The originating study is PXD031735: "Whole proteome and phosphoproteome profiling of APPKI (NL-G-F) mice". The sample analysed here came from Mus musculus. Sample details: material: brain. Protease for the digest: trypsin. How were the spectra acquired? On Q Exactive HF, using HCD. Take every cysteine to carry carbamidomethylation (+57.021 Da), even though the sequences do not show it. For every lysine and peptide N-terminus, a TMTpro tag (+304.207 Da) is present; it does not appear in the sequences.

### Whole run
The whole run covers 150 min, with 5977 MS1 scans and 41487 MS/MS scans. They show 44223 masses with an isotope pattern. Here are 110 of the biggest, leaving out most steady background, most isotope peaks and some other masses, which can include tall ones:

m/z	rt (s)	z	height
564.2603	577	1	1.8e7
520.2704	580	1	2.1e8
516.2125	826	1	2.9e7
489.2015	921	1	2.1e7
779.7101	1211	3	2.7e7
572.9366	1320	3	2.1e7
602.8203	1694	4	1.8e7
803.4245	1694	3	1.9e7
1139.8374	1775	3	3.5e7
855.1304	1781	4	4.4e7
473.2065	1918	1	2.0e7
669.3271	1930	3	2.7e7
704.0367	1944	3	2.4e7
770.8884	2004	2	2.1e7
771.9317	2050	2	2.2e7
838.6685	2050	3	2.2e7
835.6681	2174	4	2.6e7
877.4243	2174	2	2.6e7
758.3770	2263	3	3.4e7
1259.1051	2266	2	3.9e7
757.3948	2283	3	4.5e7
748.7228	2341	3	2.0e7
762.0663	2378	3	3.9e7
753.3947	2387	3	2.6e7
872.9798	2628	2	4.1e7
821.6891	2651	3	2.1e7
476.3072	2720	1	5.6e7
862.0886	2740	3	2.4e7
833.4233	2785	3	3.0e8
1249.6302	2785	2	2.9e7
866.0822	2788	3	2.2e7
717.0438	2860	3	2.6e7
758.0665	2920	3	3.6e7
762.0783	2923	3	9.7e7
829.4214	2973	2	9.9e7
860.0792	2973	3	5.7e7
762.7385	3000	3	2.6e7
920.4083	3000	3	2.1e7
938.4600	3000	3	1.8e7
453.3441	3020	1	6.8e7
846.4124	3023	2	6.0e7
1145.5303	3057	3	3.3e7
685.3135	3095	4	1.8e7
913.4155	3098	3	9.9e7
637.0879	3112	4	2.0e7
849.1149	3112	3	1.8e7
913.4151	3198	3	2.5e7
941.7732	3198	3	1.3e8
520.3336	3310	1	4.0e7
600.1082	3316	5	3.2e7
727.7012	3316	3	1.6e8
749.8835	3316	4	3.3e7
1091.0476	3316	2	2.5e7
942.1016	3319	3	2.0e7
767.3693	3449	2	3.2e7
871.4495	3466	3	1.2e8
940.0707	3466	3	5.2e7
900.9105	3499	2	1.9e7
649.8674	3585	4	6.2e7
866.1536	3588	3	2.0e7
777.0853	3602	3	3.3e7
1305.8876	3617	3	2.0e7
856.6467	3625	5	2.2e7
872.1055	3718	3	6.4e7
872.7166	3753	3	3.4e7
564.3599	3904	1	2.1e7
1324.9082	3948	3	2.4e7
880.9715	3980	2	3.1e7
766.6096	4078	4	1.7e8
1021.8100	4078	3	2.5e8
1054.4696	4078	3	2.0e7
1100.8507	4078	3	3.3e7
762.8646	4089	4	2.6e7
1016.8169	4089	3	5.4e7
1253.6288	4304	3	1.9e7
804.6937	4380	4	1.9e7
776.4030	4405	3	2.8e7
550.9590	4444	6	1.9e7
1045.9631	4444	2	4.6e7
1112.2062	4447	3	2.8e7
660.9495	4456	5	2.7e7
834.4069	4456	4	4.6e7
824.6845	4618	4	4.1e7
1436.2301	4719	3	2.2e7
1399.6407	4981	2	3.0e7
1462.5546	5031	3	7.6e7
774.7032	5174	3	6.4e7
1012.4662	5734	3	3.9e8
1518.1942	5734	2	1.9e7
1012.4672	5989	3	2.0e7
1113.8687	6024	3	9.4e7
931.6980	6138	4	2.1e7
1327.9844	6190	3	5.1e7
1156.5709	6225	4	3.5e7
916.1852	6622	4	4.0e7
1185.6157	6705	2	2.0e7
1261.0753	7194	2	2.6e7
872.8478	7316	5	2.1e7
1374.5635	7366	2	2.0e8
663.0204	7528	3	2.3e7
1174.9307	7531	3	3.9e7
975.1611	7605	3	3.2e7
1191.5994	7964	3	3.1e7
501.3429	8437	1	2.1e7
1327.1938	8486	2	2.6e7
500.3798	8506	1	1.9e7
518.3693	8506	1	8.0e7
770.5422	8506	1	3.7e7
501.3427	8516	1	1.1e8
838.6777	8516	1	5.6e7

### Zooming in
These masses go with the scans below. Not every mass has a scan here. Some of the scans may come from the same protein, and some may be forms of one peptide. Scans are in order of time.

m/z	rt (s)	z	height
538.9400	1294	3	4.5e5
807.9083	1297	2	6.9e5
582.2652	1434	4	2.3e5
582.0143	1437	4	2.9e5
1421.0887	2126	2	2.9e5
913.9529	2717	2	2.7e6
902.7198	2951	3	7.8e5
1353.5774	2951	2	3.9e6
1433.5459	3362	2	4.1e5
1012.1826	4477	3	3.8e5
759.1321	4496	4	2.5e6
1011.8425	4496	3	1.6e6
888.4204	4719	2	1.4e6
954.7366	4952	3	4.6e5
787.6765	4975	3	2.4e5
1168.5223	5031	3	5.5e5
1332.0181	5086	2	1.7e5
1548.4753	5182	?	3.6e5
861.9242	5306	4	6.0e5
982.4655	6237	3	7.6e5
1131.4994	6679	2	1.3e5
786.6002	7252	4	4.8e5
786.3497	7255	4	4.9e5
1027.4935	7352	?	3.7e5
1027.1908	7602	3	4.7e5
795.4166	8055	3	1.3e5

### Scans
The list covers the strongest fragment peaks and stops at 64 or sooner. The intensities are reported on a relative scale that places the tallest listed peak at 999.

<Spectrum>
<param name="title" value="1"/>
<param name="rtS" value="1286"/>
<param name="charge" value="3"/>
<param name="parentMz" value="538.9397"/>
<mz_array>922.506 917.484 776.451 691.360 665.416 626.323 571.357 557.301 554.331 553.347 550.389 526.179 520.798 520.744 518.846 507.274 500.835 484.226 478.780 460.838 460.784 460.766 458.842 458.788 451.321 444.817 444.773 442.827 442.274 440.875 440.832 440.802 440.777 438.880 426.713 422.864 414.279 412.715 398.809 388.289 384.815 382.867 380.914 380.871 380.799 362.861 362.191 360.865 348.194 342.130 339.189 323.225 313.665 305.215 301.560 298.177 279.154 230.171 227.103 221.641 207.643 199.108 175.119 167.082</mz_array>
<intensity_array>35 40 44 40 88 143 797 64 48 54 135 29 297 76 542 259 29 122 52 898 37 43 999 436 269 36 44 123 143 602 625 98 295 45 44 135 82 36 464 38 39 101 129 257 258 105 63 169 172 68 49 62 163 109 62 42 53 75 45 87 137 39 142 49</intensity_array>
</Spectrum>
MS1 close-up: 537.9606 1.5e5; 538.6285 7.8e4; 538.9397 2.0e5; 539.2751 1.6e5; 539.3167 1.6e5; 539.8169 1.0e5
Best candidate: HDS[+79.9663]PEDVK
Confidence: 90%
Other contenders: nothing close
Protein: Stress-induced-phosphoprotein 1 (Stip1, Q60864)
Annotated peaks:
b1^2: 221.641
b2^2: 279.154
intact tag: 305.215
b3-H3PO4^2: 313.665
b4-H3PO4^2: 362.191
a1: 414.279
b5-H3PO4^2: 426.713
b1: 442.274
y1: 451.321
b6-H3PO4^2: 484.226
y2: 550.389
b2: 557.301
b3-H3PO4: 626.323
y3: 665.416
y4-H2O: 776.451

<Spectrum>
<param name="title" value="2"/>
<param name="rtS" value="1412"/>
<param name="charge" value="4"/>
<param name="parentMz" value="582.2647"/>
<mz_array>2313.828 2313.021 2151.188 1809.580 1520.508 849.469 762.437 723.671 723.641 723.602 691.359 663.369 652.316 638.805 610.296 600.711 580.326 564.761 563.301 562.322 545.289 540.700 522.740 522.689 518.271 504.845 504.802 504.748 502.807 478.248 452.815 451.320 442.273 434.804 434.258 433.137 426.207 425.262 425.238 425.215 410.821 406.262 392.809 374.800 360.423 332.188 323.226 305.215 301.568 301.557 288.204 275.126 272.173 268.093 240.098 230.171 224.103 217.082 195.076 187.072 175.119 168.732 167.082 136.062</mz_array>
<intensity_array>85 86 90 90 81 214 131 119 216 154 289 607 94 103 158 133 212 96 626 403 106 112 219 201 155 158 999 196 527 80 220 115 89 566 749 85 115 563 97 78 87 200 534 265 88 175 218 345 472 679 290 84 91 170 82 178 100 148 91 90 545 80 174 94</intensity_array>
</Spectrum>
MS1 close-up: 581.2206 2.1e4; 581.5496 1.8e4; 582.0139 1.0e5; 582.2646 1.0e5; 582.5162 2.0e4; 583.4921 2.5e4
Best candidate: EEQTDTS[+79.9663]DGESVTHHIR with an M+1 precursor
Confidence: 95%
Other contenders: nothing close
Protein: Guanine nucleotide-binding protein-like 1 (Gnl1, P36916)
Annotated peaks:
y1: 175.119
y2: 288.204
intact tag: 305.215
y5^2: 332.188
a1: 406.262
internal-SVTH: 425.215
y7^2: 425.238
y3: 425.262
b1: 434.258
y9^2: 518.271
b2-H2O: 545.289
y4: 562.322
b2: 563.301
y11-H3PO4^2: 610.296
y5: 663.369
b3: 691.359
y6: 762.437
y7: 849.469

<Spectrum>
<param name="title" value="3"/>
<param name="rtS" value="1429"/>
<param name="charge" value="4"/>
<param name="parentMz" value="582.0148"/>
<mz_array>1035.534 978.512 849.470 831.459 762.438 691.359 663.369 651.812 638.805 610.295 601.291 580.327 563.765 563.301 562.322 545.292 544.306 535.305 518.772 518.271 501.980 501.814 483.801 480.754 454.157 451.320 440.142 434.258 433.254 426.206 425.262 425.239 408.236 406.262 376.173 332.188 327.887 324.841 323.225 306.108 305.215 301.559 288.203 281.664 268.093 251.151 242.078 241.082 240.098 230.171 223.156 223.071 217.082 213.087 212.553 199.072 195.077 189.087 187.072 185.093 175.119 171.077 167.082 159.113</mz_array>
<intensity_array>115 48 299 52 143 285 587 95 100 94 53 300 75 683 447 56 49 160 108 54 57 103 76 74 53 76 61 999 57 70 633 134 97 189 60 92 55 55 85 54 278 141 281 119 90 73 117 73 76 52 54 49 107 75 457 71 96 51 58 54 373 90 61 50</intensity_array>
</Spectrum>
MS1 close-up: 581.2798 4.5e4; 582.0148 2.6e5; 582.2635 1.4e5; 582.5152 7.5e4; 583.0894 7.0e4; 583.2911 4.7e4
Best candidate: EEQTDTS[+79.9663]DGESVTHHIR
Confidence: 65%
Other contenders: EEQT[+79.9663]DTSDGESVTHHIR 15%; EEQTDT[+79.9663]SDGESVTHHIR 15%
Protein: Guanine nucleotide-binding protein-like 1 (Gnl1, P36916)
Annotated peaks (first sequence):
y1: 175.119
internal-GE: 187.072
internal-TD-CO: 189.087
internal-TD-H2O: 199.072
internal-TD: 217.082
internal-HI-CO: 223.156
internal-HI: 251.151
y4^2: 281.664
y2: 288.203
intact tag: 305.215
y5^2: 332.188
internal-THH: 376.173
a1: 406.262
y3-NH3: 408.236
y7^2: 425.239
y3: 425.262
b1: 434.258
y8-H2O^2: 480.754
y9^2: 518.271
a2: 535.305
b2-H2O: 545.292
y4: 562.322
b2: 563.301
y11-H3PO4^2: 610.295
y5: 663.369
b3: 691.359
y6: 762.438
y7-H2O: 831.459
y7: 849.470
y8: 978.512
y9: 1035.534

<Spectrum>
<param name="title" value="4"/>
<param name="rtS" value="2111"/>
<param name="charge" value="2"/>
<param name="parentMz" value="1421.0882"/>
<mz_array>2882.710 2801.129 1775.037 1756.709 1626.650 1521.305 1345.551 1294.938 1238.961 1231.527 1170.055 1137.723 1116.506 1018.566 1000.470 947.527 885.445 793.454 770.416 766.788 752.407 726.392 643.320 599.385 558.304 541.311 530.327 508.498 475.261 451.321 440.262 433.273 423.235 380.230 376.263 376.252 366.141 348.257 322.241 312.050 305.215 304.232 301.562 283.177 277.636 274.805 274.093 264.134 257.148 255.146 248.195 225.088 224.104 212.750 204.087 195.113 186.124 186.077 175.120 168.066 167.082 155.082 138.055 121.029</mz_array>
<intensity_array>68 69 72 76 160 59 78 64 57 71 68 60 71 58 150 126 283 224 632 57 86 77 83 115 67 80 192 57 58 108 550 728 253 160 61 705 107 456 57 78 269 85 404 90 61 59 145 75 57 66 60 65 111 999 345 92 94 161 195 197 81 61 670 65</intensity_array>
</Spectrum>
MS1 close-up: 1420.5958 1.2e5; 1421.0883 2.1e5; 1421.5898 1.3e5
Best candidate: AGPPPS[+79.9663]PGAPS[+79.9663]DDDDDDAGTTPPAR with an M+1 precursor
Confidence: 99%
Other contenders: nothing close
Protein: Beta-1 adrenergic receptor (Adrb1, P34971)
Annotated peaks:
internal-GP: 155.082
y1: 175.120
internal-PP: 195.113
intact tag: 305.215
a1: 348.257
b1: 376.252
y4-NH3: 423.235
b2: 433.273
y4: 440.262
b3: 530.327
y5: 541.311
y8-H2O: 752.407
y8: 770.416
b6-H3PO4: 793.454
y9: 885.445
b8-H3PO4: 947.527
y10: 1000.470
b9-H3PO4: 1018.566
y13: 1345.551
y16-H3PO4: 1626.650

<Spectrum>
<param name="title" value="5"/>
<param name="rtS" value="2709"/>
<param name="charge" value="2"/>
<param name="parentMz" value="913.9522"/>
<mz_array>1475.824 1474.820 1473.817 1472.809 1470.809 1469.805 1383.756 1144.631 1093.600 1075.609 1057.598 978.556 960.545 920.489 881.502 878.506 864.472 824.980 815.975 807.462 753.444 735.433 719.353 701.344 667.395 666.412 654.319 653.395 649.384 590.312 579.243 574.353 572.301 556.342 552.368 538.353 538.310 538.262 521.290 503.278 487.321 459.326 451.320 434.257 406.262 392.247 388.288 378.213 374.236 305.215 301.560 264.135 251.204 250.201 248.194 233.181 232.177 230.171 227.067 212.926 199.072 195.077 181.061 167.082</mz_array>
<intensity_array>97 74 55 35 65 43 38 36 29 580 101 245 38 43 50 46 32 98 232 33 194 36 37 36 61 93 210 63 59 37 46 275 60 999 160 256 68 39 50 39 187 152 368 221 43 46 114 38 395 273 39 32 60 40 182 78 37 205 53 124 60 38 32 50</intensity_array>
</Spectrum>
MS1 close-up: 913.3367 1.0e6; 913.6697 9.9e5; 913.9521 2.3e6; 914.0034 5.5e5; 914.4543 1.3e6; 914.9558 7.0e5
Best candidate: S[+79.9663]LS[+79.9663]PPQSQSK
Confidence: 99%
Other contenders: nothing close
Protein: BAR/IMD domain-containing adapter protein 2 (Baiap2, Q8BKX1)
Annotated peaks:
intact tag: 305.215
y1: 451.320
b2-H3PO4: 487.321
internal-PPQSQ: 538.262
y7^2: 538.310
y2: 538.353
y3-NH3: 649.384
b3-H3PO4: 654.319
y3: 666.412
y4-H2O: 735.433
y4: 753.444
y5-NH3: 864.472
y5: 881.502
y6-H2O: 960.545
y6: 978.556
y7-H2O: 1057.598
y7: 1075.609
y8-H3PO4: 1144.631

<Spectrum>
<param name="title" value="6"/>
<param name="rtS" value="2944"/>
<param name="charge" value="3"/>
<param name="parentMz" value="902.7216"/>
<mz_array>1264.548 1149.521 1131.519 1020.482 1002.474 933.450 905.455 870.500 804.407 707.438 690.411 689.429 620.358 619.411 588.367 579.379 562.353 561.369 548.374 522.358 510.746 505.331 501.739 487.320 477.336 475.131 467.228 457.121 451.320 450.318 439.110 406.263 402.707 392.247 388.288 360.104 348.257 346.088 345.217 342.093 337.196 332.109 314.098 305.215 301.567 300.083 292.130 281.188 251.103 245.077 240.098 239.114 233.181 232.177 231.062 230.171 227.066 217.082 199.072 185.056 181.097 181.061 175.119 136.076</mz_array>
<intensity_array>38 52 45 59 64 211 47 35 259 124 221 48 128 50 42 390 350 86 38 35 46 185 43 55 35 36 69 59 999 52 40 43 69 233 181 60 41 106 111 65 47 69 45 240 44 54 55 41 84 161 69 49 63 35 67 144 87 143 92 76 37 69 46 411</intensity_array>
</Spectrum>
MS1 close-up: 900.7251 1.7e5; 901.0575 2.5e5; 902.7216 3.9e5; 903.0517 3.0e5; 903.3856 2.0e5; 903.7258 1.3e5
Best candidate: SLDS[+79.9663]DESEDEDDDYQQK
Confidence: 99%
Other contenders: nothing close
Protein: 28 kDa heat- and acid-stable phosphoprotein (Pdap1, Q3UHX2)
Annotated peaks:
imm(Y): 136.076
internal-ES-H2O: 199.072
internal-ES: 217.082
internal-DE-H2O: 227.066
internal-DD: 231.062
internal-DE: 245.077
internal-YQ: 292.130
intact tag: 305.215
internal-DES-H2O: 314.098
internal-DES: 332.109
internal-DED-H2O: 342.093
internal-DDD: 346.088
internal-DED: 360.104
b1: 392.247
y1: 451.320
internal-DEDD: 475.131
a2: 477.336
b2-H2O: 487.320
b2: 505.331
y2-H2O: 561.369
y2-NH3: 562.353
y2: 579.379
b3: 620.358
y3-H2O: 689.429
y3-NH3: 690.411
y3: 707.438
b5-H3PO4: 804.407
y4: 870.500
b6-H3PO4: 933.450
b7-H3PO4: 1020.482
b8-H3PO4: 1149.521
b9-H3PO4: 1264.548

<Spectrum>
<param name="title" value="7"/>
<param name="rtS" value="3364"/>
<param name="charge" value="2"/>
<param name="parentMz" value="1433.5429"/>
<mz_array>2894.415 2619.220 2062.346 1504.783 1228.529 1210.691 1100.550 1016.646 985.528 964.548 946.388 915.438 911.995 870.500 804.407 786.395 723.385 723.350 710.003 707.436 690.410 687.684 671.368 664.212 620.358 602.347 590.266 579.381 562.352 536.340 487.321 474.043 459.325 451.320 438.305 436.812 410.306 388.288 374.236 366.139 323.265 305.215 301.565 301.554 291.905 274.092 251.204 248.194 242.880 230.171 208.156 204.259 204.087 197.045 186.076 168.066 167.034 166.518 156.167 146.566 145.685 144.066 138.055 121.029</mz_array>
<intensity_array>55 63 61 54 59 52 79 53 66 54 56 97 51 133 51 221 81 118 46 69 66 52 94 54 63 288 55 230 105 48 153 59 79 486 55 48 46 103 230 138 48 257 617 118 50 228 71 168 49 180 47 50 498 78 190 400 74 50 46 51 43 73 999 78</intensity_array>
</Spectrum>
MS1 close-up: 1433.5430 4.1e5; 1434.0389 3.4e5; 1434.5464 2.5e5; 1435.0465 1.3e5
Against scan 6, this peptide measures about 159.93 Da heavier. Shared peaks include that scan's y1, y2, y3 and y4.
Best candidate: S[+79.9663]LDS[+79.9663]DES[+79.9663]EDEDDDYQQK
Confidence: 90%
Other contenders: nothing close
Protein: 28 kDa heat- and acid-stable phosphoprotein (Pdap1, Q3UHX2)
Annotated peaks:
intact tag: 305.215
y1: 451.320
b2-H3PO4: 487.321
y2-NH3: 562.352
y2: 579.381
b3-H3PO4: 602.347
y3-NH3: 690.410
y3: 707.436
y4: 870.500
y5: 985.528
y6: 1100.550

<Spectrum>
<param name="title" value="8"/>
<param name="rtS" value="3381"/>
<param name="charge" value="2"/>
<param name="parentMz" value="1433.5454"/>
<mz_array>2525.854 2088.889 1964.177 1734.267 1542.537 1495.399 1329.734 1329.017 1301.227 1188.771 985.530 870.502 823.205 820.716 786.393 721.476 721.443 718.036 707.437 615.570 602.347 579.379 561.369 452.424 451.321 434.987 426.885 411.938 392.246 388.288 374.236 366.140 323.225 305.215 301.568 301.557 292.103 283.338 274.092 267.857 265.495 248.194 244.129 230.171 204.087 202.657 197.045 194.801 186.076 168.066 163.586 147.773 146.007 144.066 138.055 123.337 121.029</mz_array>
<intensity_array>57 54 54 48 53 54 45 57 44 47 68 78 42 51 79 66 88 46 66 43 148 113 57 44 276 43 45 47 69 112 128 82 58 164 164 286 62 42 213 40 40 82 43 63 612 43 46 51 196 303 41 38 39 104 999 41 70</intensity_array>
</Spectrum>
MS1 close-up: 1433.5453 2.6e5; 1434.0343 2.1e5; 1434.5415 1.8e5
Same precursor as scan 7 and at about the same time. Recurring here: that scan's y1, y2, y3, y4 and y5.
Best candidate: S[+79.9663]LDS[+79.9663]DES[+79.9663]EDEDDDYQQK
Confidence: 80%
Other contenders: nothing close
Protein: 28 kDa heat- and acid-stable phosphoprotein (Pdap1, Q3UHX2), if the peptide is right
Annotated peaks:
intact tag: 305.215
y1: 451.321
y2-H2O: 561.369
y2: 579.379
b3-H3PO4: 602.347
y3: 707.437
y4: 870.502
y5: 985.530

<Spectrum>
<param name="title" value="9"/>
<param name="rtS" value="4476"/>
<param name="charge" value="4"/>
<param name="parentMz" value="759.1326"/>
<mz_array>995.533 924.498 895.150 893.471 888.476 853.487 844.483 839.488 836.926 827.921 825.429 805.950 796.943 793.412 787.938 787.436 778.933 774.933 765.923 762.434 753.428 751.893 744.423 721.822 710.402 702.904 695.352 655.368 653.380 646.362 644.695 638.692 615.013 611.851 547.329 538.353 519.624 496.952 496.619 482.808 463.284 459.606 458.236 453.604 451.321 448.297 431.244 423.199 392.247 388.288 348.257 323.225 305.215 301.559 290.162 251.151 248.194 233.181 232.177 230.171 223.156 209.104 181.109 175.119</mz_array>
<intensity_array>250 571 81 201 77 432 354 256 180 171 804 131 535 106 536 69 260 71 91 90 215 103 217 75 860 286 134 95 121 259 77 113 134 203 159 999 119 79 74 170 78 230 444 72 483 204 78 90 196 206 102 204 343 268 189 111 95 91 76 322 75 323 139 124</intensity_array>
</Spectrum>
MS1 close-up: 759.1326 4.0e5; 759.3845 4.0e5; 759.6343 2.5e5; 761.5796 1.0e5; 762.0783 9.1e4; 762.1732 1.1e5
Best candidate: SAKS[+79.9663]EES[+79.9663]LTSLHAVDGDSK
Confidence: 55%
Other contenders: SAKS[+79.9663]EESLTS[+79.9663]LHAVDGDSK 40%; SAKS[+79.9663]EESLT[+79.9663]SLHAVDGDSK 5%
Protein: Rho GTPase-activating protein 32 (Arhgap32, Q811P8)
Annotated peaks (first sequence):
intact tag: 305.215
b1: 392.247
internal-HAVD: 423.199
b3^2: 448.297
y1: 451.321
b2: 463.284
b4-H3PO4^2: 482.808
y2: 538.353
b5-H3PO4^2: 547.329
b6-H3PO4^2: 611.851
y3: 653.380
b7-H3PO4^2: 695.352
y4: 710.402
b8-H3PO4^2: 751.893
y5: 825.429
y6: 924.498
y7: 995.533

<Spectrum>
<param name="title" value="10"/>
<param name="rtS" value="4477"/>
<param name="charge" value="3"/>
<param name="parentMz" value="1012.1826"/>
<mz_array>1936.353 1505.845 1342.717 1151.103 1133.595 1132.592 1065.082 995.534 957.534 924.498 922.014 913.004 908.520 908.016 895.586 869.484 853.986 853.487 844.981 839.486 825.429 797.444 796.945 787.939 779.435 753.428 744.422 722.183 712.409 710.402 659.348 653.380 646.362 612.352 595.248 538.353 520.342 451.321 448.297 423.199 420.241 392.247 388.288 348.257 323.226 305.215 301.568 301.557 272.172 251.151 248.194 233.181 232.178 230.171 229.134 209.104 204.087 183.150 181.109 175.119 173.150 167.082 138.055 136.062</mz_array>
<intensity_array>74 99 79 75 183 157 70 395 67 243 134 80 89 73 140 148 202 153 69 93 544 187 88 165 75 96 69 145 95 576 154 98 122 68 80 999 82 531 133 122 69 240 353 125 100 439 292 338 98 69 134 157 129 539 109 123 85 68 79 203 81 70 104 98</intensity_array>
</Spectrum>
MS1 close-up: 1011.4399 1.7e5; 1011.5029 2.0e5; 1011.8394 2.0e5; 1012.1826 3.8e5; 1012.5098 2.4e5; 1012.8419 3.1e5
Best candidate: SAKS[+79.9663]EES[+79.9663]LTSLHAVDGDSK with an M+1 precursor
Confidence: 25%
Other contenders: SAKS[+79.9663]EESLTS[+79.9663]LHAVDGDSK with an M+1 precursor 20%; SAKS[+79.9663]EESLT[+79.9663]SLHAVDGDSK with an M+1 precursor 15%; SAKSEES[+79.9663]LTS[+79.9663]LHAVDGDSK with an M+1 precursor 15%
Protein: Rho GTPase-activating protein 32 (Arhgap32, Q811P8), if the peptide is right
Annotated peaks (first sequence):
intact tag: 305.215
b1: 392.247
internal-HAVD: 423.199
b3^2: 448.297
y1: 451.321
y2-H2O: 520.342
y2: 538.353
y3: 653.380
y4: 710.402
y5: 825.429
b3: 895.586
y6: 924.498
y7: 995.534
y8: 1132.592
y8 isotope: 1133.595

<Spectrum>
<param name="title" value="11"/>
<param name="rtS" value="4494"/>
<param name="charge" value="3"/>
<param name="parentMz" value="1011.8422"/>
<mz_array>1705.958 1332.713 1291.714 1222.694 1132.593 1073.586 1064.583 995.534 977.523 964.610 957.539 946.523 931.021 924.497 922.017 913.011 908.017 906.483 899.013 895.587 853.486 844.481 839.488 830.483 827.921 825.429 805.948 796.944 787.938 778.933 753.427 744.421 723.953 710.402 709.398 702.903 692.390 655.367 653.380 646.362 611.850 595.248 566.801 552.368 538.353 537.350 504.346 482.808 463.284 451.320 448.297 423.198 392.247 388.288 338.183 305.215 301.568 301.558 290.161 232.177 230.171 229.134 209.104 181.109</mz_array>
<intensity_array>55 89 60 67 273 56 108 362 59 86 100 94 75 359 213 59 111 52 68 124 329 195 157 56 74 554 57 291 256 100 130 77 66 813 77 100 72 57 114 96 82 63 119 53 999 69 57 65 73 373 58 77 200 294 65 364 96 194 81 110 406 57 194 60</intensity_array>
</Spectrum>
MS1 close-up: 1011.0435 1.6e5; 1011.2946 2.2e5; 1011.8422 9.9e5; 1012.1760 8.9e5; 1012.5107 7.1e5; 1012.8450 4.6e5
Best candidate: SAKS[+79.9663]EESLT[+79.9663]SLHAVDGDSK
Confidence: 75%
Other contenders: SAKS[+79.9663]EES[+79.9663]LTSLHAVDGDSK 15%; SAKS[+79.9663]EESLTS[+79.9663]LHAVDGDSK 10%
Protein: Rho GTPase-activating protein 32 (Arhgap32, Q811P8)
Annotated peaks (first sequence):
internal-HA-CO: 181.109
internal-HA: 209.104
intact tag: 305.215
internal-SLH: 338.183
b1: 392.247
internal-HAVD: 423.198
b3^2: 448.297
y1: 451.320
b2: 463.284
b4-H3PO4^2: 482.808
internal-AK: 504.346
y2: 538.353
y8^2: 566.801
b6-H3PO4^2: 611.850
y3: 653.380
b7-H3PO4^2: 655.367
y4-H2O: 692.390
y4: 710.402
y5: 825.429
b3: 895.587
y6-H2O: 906.483
y6: 924.497
b4-H3PO4: 964.610
y7-H2O: 977.523
y7: 995.534
y8: 1132.593
b6-H3PO4: 1222.694
y10: 1332.713

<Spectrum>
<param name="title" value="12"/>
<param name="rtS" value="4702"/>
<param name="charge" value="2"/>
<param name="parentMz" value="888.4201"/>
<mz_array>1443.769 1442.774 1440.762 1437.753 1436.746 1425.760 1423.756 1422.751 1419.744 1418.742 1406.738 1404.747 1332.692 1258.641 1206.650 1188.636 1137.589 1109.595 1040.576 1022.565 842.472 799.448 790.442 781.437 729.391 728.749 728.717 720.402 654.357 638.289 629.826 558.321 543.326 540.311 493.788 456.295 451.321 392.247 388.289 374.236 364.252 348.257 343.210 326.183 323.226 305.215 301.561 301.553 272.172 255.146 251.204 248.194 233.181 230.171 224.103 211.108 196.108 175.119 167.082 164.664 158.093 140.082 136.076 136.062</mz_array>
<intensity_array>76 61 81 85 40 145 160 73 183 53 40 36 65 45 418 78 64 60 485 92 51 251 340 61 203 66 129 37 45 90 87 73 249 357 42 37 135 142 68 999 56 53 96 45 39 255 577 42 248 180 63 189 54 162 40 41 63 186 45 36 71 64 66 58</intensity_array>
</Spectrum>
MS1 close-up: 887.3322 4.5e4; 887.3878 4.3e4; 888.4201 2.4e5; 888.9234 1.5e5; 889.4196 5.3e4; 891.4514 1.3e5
Best candidate: S[+79.9663]PS[+79.9663]PTLGESLAPR
Confidence: 95%
Other contenders: nothing close
Protein: Pleckstrin homology-like domain family B member 1 (Phldb1, Q6PDH0)
Annotated peaks:
y1-NH3: 158.093
y1: 175.119
y2-NH3: 255.146
y2: 272.172
intact tag: 305.215
y3-NH3: 326.183
y3: 343.210
y4: 456.295
y5: 543.326
b3-H3PO4: 638.289
y6-H2O: 654.357
y7: 729.391
y8: 842.472
y10-H2O: 1022.565
y10: 1040.576
y11-H3PO4: 1109.595
y12-H3PO4: 1206.650

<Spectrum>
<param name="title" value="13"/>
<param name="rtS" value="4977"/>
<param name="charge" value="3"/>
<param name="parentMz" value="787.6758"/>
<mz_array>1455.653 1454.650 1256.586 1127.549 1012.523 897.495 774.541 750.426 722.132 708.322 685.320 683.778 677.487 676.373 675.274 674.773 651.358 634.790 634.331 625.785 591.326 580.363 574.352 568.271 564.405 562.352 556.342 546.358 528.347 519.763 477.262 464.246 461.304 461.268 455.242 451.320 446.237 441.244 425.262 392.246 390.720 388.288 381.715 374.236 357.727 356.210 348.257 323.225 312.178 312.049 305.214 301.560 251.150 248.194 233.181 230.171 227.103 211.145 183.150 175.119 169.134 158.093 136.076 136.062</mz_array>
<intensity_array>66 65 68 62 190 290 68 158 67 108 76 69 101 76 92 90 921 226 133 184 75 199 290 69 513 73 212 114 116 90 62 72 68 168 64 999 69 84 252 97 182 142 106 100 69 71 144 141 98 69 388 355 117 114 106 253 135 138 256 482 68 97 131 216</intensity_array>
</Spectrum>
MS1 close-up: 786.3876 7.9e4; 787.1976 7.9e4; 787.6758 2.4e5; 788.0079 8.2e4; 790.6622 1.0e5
Best candidate: SS[+79.9663]IHS[+79.9663]EEDDFVPELHR
Confidence: 90%
Other contenders: S[+79.9663]SIHS[+79.9663]EEDDFVPELHR 10%
Protein: Rho GTPase-activating protein 32 (Arhgap32, Q811P8)
Annotated peaks (first sequence):
y1-NH3: 158.093
y1: 175.119
intact tag: 305.214
y2: 312.178
b4-H3PO4^2: 356.210
b1: 392.246
y3: 425.262
b2-H3PO4: 461.268
b3-H3PO4: 574.352
y5-NH3: 634.331
y5: 651.358
b9-H3PO4^2: 683.778
y6: 750.426
y7: 897.495
y8: 1012.523
y9: 1127.549
y10: 1256.586
y12-H3PO4: 1454.650
y12-H3PO4 isotope: 1455.653

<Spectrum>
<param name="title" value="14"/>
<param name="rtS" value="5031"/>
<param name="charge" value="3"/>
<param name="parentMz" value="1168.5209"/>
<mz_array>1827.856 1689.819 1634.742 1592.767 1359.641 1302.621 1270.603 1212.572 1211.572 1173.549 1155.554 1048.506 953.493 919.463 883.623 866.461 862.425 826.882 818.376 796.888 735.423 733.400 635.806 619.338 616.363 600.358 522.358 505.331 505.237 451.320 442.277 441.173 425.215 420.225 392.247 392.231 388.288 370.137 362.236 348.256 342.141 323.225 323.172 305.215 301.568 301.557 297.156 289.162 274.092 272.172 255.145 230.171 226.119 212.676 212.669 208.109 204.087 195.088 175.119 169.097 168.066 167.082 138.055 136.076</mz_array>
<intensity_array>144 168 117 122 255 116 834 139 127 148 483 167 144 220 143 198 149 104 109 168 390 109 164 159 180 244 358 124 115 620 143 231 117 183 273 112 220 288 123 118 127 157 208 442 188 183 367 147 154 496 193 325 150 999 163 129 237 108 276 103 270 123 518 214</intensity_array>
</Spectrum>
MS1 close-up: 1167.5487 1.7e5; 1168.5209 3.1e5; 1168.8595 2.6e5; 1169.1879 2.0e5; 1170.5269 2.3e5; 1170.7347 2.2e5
Best candidate: SLTEMSSDFGHSS[+79.9663]PPPQPPSM[+15.9949]NSLSSENR
Confidence: 55%
Other contenders: SLTEMSSDFGHS[+79.9663]SPPPQPPSM[+15.9949]NSLSSENR 20%
Protein: Ubiquitin carboxyl-terminal hydrolase CYLD (Cyld, Q80TQ2), if the peptide is right
Annotated peaks (first sequence):
y1: 175.119
y2: 289.162
intact tag: 305.215
b1: 392.247
y4: 505.237
b2: 505.331
b4: 735.423
b13-H3PO4^2: 826.882
b5: 866.461
b6: 953.493
b8: 1155.554
y11-CH4SO: 1173.549
y12-CH4SO: 1270.603
b9: 1302.621
b10: 1359.641
y15-CH4SO: 1592.767
y16-CH4SO: 1689.819

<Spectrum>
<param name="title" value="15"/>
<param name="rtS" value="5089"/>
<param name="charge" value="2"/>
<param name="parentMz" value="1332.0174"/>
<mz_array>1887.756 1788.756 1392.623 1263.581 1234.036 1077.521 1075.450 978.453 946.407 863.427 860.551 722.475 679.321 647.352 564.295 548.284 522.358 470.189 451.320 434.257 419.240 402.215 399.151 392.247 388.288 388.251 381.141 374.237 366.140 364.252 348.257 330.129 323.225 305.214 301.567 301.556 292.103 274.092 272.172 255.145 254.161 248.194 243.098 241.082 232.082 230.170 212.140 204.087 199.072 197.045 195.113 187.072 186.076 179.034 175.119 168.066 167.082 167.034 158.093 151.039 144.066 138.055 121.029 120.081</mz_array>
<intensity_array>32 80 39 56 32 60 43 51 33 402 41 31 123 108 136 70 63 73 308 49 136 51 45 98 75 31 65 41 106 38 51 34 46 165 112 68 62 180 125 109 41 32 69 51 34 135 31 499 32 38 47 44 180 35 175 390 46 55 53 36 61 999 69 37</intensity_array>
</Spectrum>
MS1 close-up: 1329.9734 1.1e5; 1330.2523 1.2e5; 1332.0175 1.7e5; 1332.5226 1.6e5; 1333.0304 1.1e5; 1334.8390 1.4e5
Best candidate: SGDDS[+79.9663]S[+79.9663]EEEGEVDSEVEFPR
Confidence: 99%
Other contenders: nothing close
Protein: Mitogen-activated protein kinase kinase kinase 13 (Map3k13, Q1HKZ5)
Annotated peaks:
imm(F): 120.081
y1-NH3: 158.093
y1: 175.119
y2-H2O: 254.161
y2-NH3: 255.145
y2: 272.172
intact tag: 305.214
a1: 364.252
b1: 392.247
y3-NH3: 402.215
y3: 419.240
y4: 548.284
b3: 564.295
y5: 647.352
b4: 679.321
y7: 863.427
y8: 978.453
y9: 1077.521
y11: 1263.581
y12: 1392.623

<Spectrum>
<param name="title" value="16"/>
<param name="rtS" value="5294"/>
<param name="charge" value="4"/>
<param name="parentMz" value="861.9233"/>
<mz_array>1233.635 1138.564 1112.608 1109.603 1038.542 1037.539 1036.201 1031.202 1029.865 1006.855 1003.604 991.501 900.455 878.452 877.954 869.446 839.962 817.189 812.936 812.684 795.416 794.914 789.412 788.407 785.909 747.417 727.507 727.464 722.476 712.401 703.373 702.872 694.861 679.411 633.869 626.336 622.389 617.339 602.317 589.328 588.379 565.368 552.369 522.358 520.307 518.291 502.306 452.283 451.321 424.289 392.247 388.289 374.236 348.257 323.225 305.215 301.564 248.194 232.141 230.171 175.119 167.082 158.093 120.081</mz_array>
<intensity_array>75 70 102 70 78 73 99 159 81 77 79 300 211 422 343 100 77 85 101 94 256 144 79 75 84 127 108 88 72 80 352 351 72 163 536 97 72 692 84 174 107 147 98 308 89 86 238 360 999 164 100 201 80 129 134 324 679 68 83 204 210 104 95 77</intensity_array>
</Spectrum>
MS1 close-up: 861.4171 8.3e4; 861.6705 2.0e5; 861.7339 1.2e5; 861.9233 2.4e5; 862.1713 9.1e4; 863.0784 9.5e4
Best candidate: FLGGPARPPS[+79.9663]PEPS[+79.9663]PSPGPPRPADSLANGR with an M+2 precursor
Confidence: 50%
Other contenders: FLGGPARPPS[+79.9663]PEPSPS[+79.9663]PGPPRPADSLANGR with an M+2 precursor 40%
Protein: Beta-1 adrenergic receptor (Adrb1, P34971)
Annotated peaks (first sequence):
imm(F): 120.081
y1-NH3: 158.093
y1: 175.119
y2: 232.141
intact tag: 305.215
a1: 424.289
b1: 452.283
b7^2: 502.306
b2: 565.368
y6: 617.339
b3: 622.389
b10-H3PO4^2: 633.869
b4: 679.411
y14^2: 702.872
y14^2 isotope: 703.373
y16-H2O^2: 785.909
y16^2: 794.914
y16^2 isotope: 795.416
y18-H3PO4^2: 877.954
y18-H3PO4^2 isotope: 878.452
y9: 900.455
b7: 1003.604
y10-H2O: 1038.542
y12-NH3: 1233.635

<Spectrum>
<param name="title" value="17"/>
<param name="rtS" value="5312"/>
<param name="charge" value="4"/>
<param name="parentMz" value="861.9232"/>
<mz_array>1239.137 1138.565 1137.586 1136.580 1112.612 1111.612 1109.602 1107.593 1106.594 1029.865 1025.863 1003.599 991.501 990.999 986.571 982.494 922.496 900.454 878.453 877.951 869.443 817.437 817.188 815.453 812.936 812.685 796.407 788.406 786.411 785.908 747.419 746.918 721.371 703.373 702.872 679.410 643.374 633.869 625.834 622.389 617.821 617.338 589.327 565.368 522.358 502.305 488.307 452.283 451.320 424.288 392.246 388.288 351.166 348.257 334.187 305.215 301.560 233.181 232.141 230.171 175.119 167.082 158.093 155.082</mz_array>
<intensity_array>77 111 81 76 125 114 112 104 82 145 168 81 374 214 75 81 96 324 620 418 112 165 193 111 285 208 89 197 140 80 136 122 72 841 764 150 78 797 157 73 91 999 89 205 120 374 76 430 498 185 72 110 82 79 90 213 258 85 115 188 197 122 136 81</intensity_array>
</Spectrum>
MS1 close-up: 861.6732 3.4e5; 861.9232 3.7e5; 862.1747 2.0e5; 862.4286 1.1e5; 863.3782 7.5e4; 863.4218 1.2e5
Best candidate: FLGGPARPPS[+79.9663]PEPSPS[+79.9663]PGPPRPADSLANGR with an M+2 precursor
Confidence: 85%
Other contenders: nothing close
Protein: Beta-1 adrenergic receptor (Adrb1, P34971)
Annotated peaks:
internal-GP: 155.082
y1-NH3: 158.093
y1: 175.119
y2: 232.141
intact tag: 305.215
a1: 424.288
b1: 452.283
b7^2: 502.305
b2: 565.368
y6: 617.338
b3: 622.389
y12^2: 625.834
b10-H3PO4^2: 633.869
b4: 679.410
y14^2: 702.872
y14^2 isotope: 703.373
b12-H3PO4^2: 746.918
b12-H3PO4^2 isotope: 747.419
y16-H3PO4^2: 785.908
y16-H3PO4^2 isotope: 786.411
y18-H3PO4^2: 877.951
y18-H3PO4^2 isotope: 878.453
y9: 900.454
b7-NH3: 986.571
y20-H3PO4^2: 990.999
y20-H3PO4^2 isotope: 991.501
b7: 1003.599
y11-NH3: 1136.580
y11-NH3 isotope: 1137.586

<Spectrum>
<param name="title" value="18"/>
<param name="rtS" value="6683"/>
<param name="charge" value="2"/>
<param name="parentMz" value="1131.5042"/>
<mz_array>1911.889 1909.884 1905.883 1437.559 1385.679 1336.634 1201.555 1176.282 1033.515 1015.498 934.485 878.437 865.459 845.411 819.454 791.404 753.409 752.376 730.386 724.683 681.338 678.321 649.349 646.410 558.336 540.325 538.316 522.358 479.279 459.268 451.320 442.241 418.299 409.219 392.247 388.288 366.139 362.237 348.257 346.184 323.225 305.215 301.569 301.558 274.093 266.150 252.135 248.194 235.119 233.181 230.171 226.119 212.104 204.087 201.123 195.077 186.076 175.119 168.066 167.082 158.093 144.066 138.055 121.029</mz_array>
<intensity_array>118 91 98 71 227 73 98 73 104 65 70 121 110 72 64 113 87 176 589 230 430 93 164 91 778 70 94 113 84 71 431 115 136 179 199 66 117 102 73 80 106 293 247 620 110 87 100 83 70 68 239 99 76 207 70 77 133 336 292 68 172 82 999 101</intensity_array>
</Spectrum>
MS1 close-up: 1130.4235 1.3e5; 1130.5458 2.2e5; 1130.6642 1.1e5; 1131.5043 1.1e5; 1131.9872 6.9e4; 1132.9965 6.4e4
Best candidate: SSSDALS[+79.9663]AS[+79.9663]FN[+0.9840]GDVLGNR
Confidence: 80%
Other contenders: SSSDALS[+79.9663]AS[+79.9663]FNGDVLGNR with an M+1 precursor 10%
Protein: Rho GTPase-activating protein 32 (Arhgap32, Q811P8)
Annotated peaks (first sequence):
y1-NH3: 158.093
y1: 175.119
intact tag: 305.215
y3: 346.184
b1: 392.247
y4-NH3: 442.241
y4: 459.268
b2: 479.279
a3: 538.316
y5: 558.336
b4: 681.338
y7: 730.386
b5: 752.376
y8: 845.411
b6: 865.459
b7-H3PO4: 934.485

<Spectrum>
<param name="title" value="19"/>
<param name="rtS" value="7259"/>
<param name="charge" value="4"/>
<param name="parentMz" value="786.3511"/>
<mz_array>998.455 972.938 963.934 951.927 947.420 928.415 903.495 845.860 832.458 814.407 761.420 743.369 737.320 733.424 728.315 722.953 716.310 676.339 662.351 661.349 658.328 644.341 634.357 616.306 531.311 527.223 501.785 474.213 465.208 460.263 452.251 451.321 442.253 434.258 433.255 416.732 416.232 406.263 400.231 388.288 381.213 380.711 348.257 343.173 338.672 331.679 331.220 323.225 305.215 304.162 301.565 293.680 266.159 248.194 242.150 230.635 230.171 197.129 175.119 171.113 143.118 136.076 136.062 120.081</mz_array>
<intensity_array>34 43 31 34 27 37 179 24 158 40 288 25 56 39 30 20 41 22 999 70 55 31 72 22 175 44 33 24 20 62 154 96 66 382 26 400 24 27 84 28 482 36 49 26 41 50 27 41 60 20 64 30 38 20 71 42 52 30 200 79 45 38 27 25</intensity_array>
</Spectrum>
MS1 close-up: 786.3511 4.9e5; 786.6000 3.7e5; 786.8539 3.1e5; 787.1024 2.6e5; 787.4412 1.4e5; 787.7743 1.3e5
Best candidate: EPMVAAVAALTDARDS[+79.9663]DS[+79.9663]SDTDERR
Confidence: 30%
Other contenders: EPMVAAVAALTDARDS[+79.9663]DSS[+79.9663]DTDERR 20%; EPMVAAVAALT[+79.9663]DARDSDS[+79.9663]SDTDERR 20%; EPMVAAVAALT[+79.9663]DARDSDSS[+79.9663]DTDERR 15%
Protein: Ubiquitin carboxyl-terminal hydrolase 20 (Usp20, Q8C6M1)
Annotated peaks (first sequence):
internal-VA-CO: 143.118
internal-VA: 171.113
y1: 175.119
y3^2: 230.635
internal-VAA: 242.150
intact tag: 305.215
y2: 331.220
y5^2: 338.672
internal-DAR: 343.173
a1: 406.263
b1: 434.258
y3-H2O: 442.253
y3: 460.263
y8-H3PO4^2: 474.213
b2: 531.311
a3: 634.357
b3-H2O: 644.341
y5-H2O: 658.328
b3: 662.351
y5: 676.339
a4: 733.424
b4: 761.420
b5: 832.458
b6: 903.495
y8-H3PO4: 947.420

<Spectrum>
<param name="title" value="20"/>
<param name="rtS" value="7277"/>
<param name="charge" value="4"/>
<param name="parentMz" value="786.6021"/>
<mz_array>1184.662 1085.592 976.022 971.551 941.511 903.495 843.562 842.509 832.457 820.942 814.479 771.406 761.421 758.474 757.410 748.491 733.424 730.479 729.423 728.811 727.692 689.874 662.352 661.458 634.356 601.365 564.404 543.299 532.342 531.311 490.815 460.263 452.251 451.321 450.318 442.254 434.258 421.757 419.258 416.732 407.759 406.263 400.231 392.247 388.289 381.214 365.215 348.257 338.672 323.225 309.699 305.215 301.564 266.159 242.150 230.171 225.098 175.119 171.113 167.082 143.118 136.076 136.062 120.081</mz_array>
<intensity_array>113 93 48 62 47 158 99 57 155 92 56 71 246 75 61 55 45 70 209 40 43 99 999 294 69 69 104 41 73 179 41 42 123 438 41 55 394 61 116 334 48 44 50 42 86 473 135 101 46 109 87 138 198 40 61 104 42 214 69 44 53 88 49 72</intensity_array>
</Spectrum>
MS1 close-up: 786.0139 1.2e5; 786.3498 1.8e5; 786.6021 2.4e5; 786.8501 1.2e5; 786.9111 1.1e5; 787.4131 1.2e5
Best candidate: EPMVAAVAALTDARDSDS[+79.9663]S[+79.9663]DTDERR with an M+1 precursor
Confidence: 20%
Other contenders: EPMVAAVAALTDARDS[+79.9663]DS[+79.9663]SDTDERR with an M+1 precursor 15%; EPMVAAVAALTDARDS[+79.9663]DSS[+79.9663]DTDERR with an M+1 precursor 15%; EPMVAAVAALT[+79.9663]DARDS[+79.9663]DSSDTDERR with an M+1 precursor 15%
Protein: Ubiquitin carboxyl-terminal hydrolase 20 (Usp20, Q8C6M1), if the peptide is right
Annotated peaks (first sequence):
y1: 175.119
internal-VAA: 242.150
intact tag: 305.215
y5^2: 338.672
a1: 406.263
b1: 434.258
y3-H2O: 442.254
y3: 460.263
b2: 531.311
a3: 634.356
b3: 662.352
a4: 733.424
b4: 761.421
b5: 832.457
b6: 903.495

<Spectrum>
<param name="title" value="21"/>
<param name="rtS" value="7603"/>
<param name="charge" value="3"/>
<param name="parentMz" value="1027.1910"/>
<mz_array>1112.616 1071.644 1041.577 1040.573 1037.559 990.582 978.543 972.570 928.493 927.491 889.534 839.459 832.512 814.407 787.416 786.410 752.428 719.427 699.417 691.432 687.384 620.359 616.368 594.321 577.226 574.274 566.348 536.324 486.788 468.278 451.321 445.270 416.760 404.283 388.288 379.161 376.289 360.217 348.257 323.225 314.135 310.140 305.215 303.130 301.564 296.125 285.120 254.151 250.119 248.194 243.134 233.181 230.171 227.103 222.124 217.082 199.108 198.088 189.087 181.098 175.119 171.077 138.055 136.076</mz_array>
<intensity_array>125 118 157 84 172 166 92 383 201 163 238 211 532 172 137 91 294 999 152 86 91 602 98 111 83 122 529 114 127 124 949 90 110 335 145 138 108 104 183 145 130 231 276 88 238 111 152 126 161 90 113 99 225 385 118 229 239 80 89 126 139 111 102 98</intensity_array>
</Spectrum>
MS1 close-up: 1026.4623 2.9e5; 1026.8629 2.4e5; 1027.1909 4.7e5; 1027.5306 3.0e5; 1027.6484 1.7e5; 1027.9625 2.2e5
Best candidate: VSEVIGT[+79.9663]VSNTVAQNASPTSWDK with an M+1 precursor
Confidence: 35%
Other contenders: VSEVIGTVS[+79.9663]NTVAQNASPTSWDK with an M+1 precursor 20%; VSEVIGTVSNT[+79.9663]VAQN[+0.9840]ASPTSWDK 20%; VSEVIGTVSNTVAQNAS[+79.9663]PTSWDK with an M+1 precursor 10%
Protein: Rho GTPase-activating protein 32 (Arhgap32, Q811P8)
Annotated peaks (first sequence):
internal-TS-H2O: 171.077
internal-PT-H2O: 181.098
internal-TS: 189.087
internal-PT: 199.108
internal-SE: 217.082
internal-SNT-H2O: 285.120
internal-SNT: 303.130
intact tag: 305.215
a1: 376.289
b1: 404.283
y1: 451.321
y2: 566.348
b3: 620.359
a4: 691.432
b4: 719.427
y3: 752.428
b5: 832.512
y4: 839.459
b6: 889.534
b7-H3PO4: 972.570
y6: 1037.559
b8-H3PO4: 1071.644

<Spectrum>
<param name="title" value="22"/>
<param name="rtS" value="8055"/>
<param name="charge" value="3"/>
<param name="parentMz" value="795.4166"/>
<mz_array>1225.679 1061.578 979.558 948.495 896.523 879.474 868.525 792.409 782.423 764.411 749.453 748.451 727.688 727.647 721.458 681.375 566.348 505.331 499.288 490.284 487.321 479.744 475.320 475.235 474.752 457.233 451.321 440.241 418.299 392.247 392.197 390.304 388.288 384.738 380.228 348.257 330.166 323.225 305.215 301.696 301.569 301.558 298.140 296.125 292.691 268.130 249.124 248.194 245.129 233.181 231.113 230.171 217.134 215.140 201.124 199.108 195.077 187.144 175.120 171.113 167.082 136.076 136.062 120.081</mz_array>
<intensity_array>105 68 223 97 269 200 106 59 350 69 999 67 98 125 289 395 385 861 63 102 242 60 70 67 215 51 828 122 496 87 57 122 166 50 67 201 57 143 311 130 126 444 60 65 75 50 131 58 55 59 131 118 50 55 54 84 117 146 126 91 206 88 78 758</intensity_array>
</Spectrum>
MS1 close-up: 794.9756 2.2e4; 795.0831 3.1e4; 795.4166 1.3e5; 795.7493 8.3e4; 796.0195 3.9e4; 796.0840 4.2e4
Best candidate: LSPFFTLDLS[+79.9663]PTDDK
Confidence: 99%
Other contenders: nothing close
Protein: Rho GTPase-activating protein 32 (Arhgap32, Q811P8)
Annotated peaks:
imm(F): 120.081
internal-PT-CO: 171.113
internal-TL-CO: 187.144
internal-PT: 199.108
internal-TL: 215.140
internal-PF-CO: 217.134
internal-FT-H2O: 231.113
internal-PF: 245.129
internal-FT: 249.124
intact tag: 305.215
internal-TLD: 330.166
a1: 390.304
internal-PFF: 392.197
b1: 418.299
y5^2: 440.241
y1: 451.321
y6-H3PO4^2: 474.752
b2-H2O: 487.321
b2: 505.331
y2: 566.348
y3: 681.375
a4: 721.458
b4: 749.453
y4-H2O: 764.411
y4: 782.423
a5: 868.525
y5: 879.474
b5: 896.523
y6-H3PO4: 948.495
b6-H2O: 979.558
y7-H3PO4: 1061.578
b8: 1225.679

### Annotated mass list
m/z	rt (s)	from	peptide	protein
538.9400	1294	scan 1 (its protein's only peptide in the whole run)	HDS[+79.9663]PEDVK	Stip1 (rests on one peptide)
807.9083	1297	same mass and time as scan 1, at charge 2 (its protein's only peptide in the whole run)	HDS[+79.9663]PEDVK	Stip1 (rests on one peptide)
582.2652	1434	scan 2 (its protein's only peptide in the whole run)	EEQTDTS[+79.9663]DGESVTHHIR with an M+1 precursor	Gnl1 (rests on one peptide)
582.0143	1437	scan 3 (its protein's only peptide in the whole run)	EEQTDTS[+79.9663]DGESVTHHIR (site uncertain)	Gnl1 (rests on one peptide)
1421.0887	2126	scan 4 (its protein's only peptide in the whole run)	AGPPPS[+79.9663]PGAPS[+79.9663]DDDDDDAGTTPPAR with an M+1 precursor	Adrb1 (rests on one peptide)
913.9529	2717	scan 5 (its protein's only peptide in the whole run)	S[+79.9663]LS[+79.9663]PPQSQSK	Baiap2 (rests on one peptide)
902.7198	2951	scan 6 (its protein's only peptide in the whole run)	SLDS[+79.9663]DESEDEDDDYQQK	Pdap1 (rests on one peptide)
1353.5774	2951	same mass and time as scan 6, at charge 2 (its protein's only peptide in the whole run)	SLDS[+79.9663]DESEDEDDDYQQK	Pdap1 (rests on one peptide)
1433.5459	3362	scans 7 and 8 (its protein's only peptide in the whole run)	S[+79.9663]LDS[+79.9663]DES[+79.9663]EDEDDDYQQK	Pdap1 (rests on one peptide)
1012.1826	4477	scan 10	SAKS[+79.9663]EES[+79.9663]LTSLHAVDGDSK with an M+1 precursor (only a guess)	Arhgap32, if the peptide is right
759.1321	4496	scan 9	SAKS[+79.9663]EES[+79.9663]LTSLHAVDGDSK (site uncertain)	Arhgap32
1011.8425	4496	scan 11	SAKS[+79.9663]EESLT[+79.9663]SLHAVDGDSK (site uncertain)	Arhgap32
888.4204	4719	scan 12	S[+79.9663]PS[+79.9663]PTLGESLAPR	Phldb1
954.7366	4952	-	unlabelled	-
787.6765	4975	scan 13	SS[+79.9663]IHS[+79.9663]EEDDFVPELHR (site uncertain)	Arhgap32
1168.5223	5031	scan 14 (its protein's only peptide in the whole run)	SLTEMSSDFGHSS[+79.9663]PPPQPPSM[+15.9949]NSLSSENR (uncertain)	Cyld, if the peptide is right (rests on one peptide)
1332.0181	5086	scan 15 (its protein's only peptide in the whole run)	SGDDS[+79.9663]S[+79.9663]EEEGEVDSEVEFPR	Map3k13 (rests on one peptide)
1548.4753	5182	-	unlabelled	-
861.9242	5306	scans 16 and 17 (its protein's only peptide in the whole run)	FLGGPARPPS[+79.9663]PEPSPS[+79.9663]PGPPRPADSLANGR with an M+2 precursor	Adrb1 (rests on one peptide)
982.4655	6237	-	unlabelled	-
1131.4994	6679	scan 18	SSSDALS[+79.9663]AS[+79.9663]FN[+0.9840]GDVLGNR (uncertain)	Arhgap32
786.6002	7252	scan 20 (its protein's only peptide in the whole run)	EPMVAAVAALTDARDSDS[+79.9663]S[+79.9663]DTDERR with an M+1 precursor (only a guess)	Usp20, if the peptide is right (rests on one peptide)
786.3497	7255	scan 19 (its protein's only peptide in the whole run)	EPMVAAVAALTDARDS[+79.9663]DS[+79.9663]SDTDERR (site uncertain)	Usp20 (rests on one peptide)
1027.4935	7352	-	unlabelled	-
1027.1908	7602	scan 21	VSEVIGT[+79.9663]VSNTVAQNASPTSWDK with an M+1 precursor (modification uncertain)	Arhgap32
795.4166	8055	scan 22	LSPFFTLDLS[+79.9663]PTDDK	Arhgap32

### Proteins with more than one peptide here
- Scans 4, 16 and 17: 2 peptides of Beta-1 adrenergic receptor (Adrb1, P34971). These scans cover residues 265-294 and 407-431 of its 466 residues.
- Scans 9, 11, 13, 18, 21 and 22: 5 peptides of Rho GTPase-activating protein 32 (Arhgap32, Q811P8). These scans cover residues 43-58, 703-721, 730-747, 862-876 and 919-941 of its 2089 residues. Scan 10 may belong here too.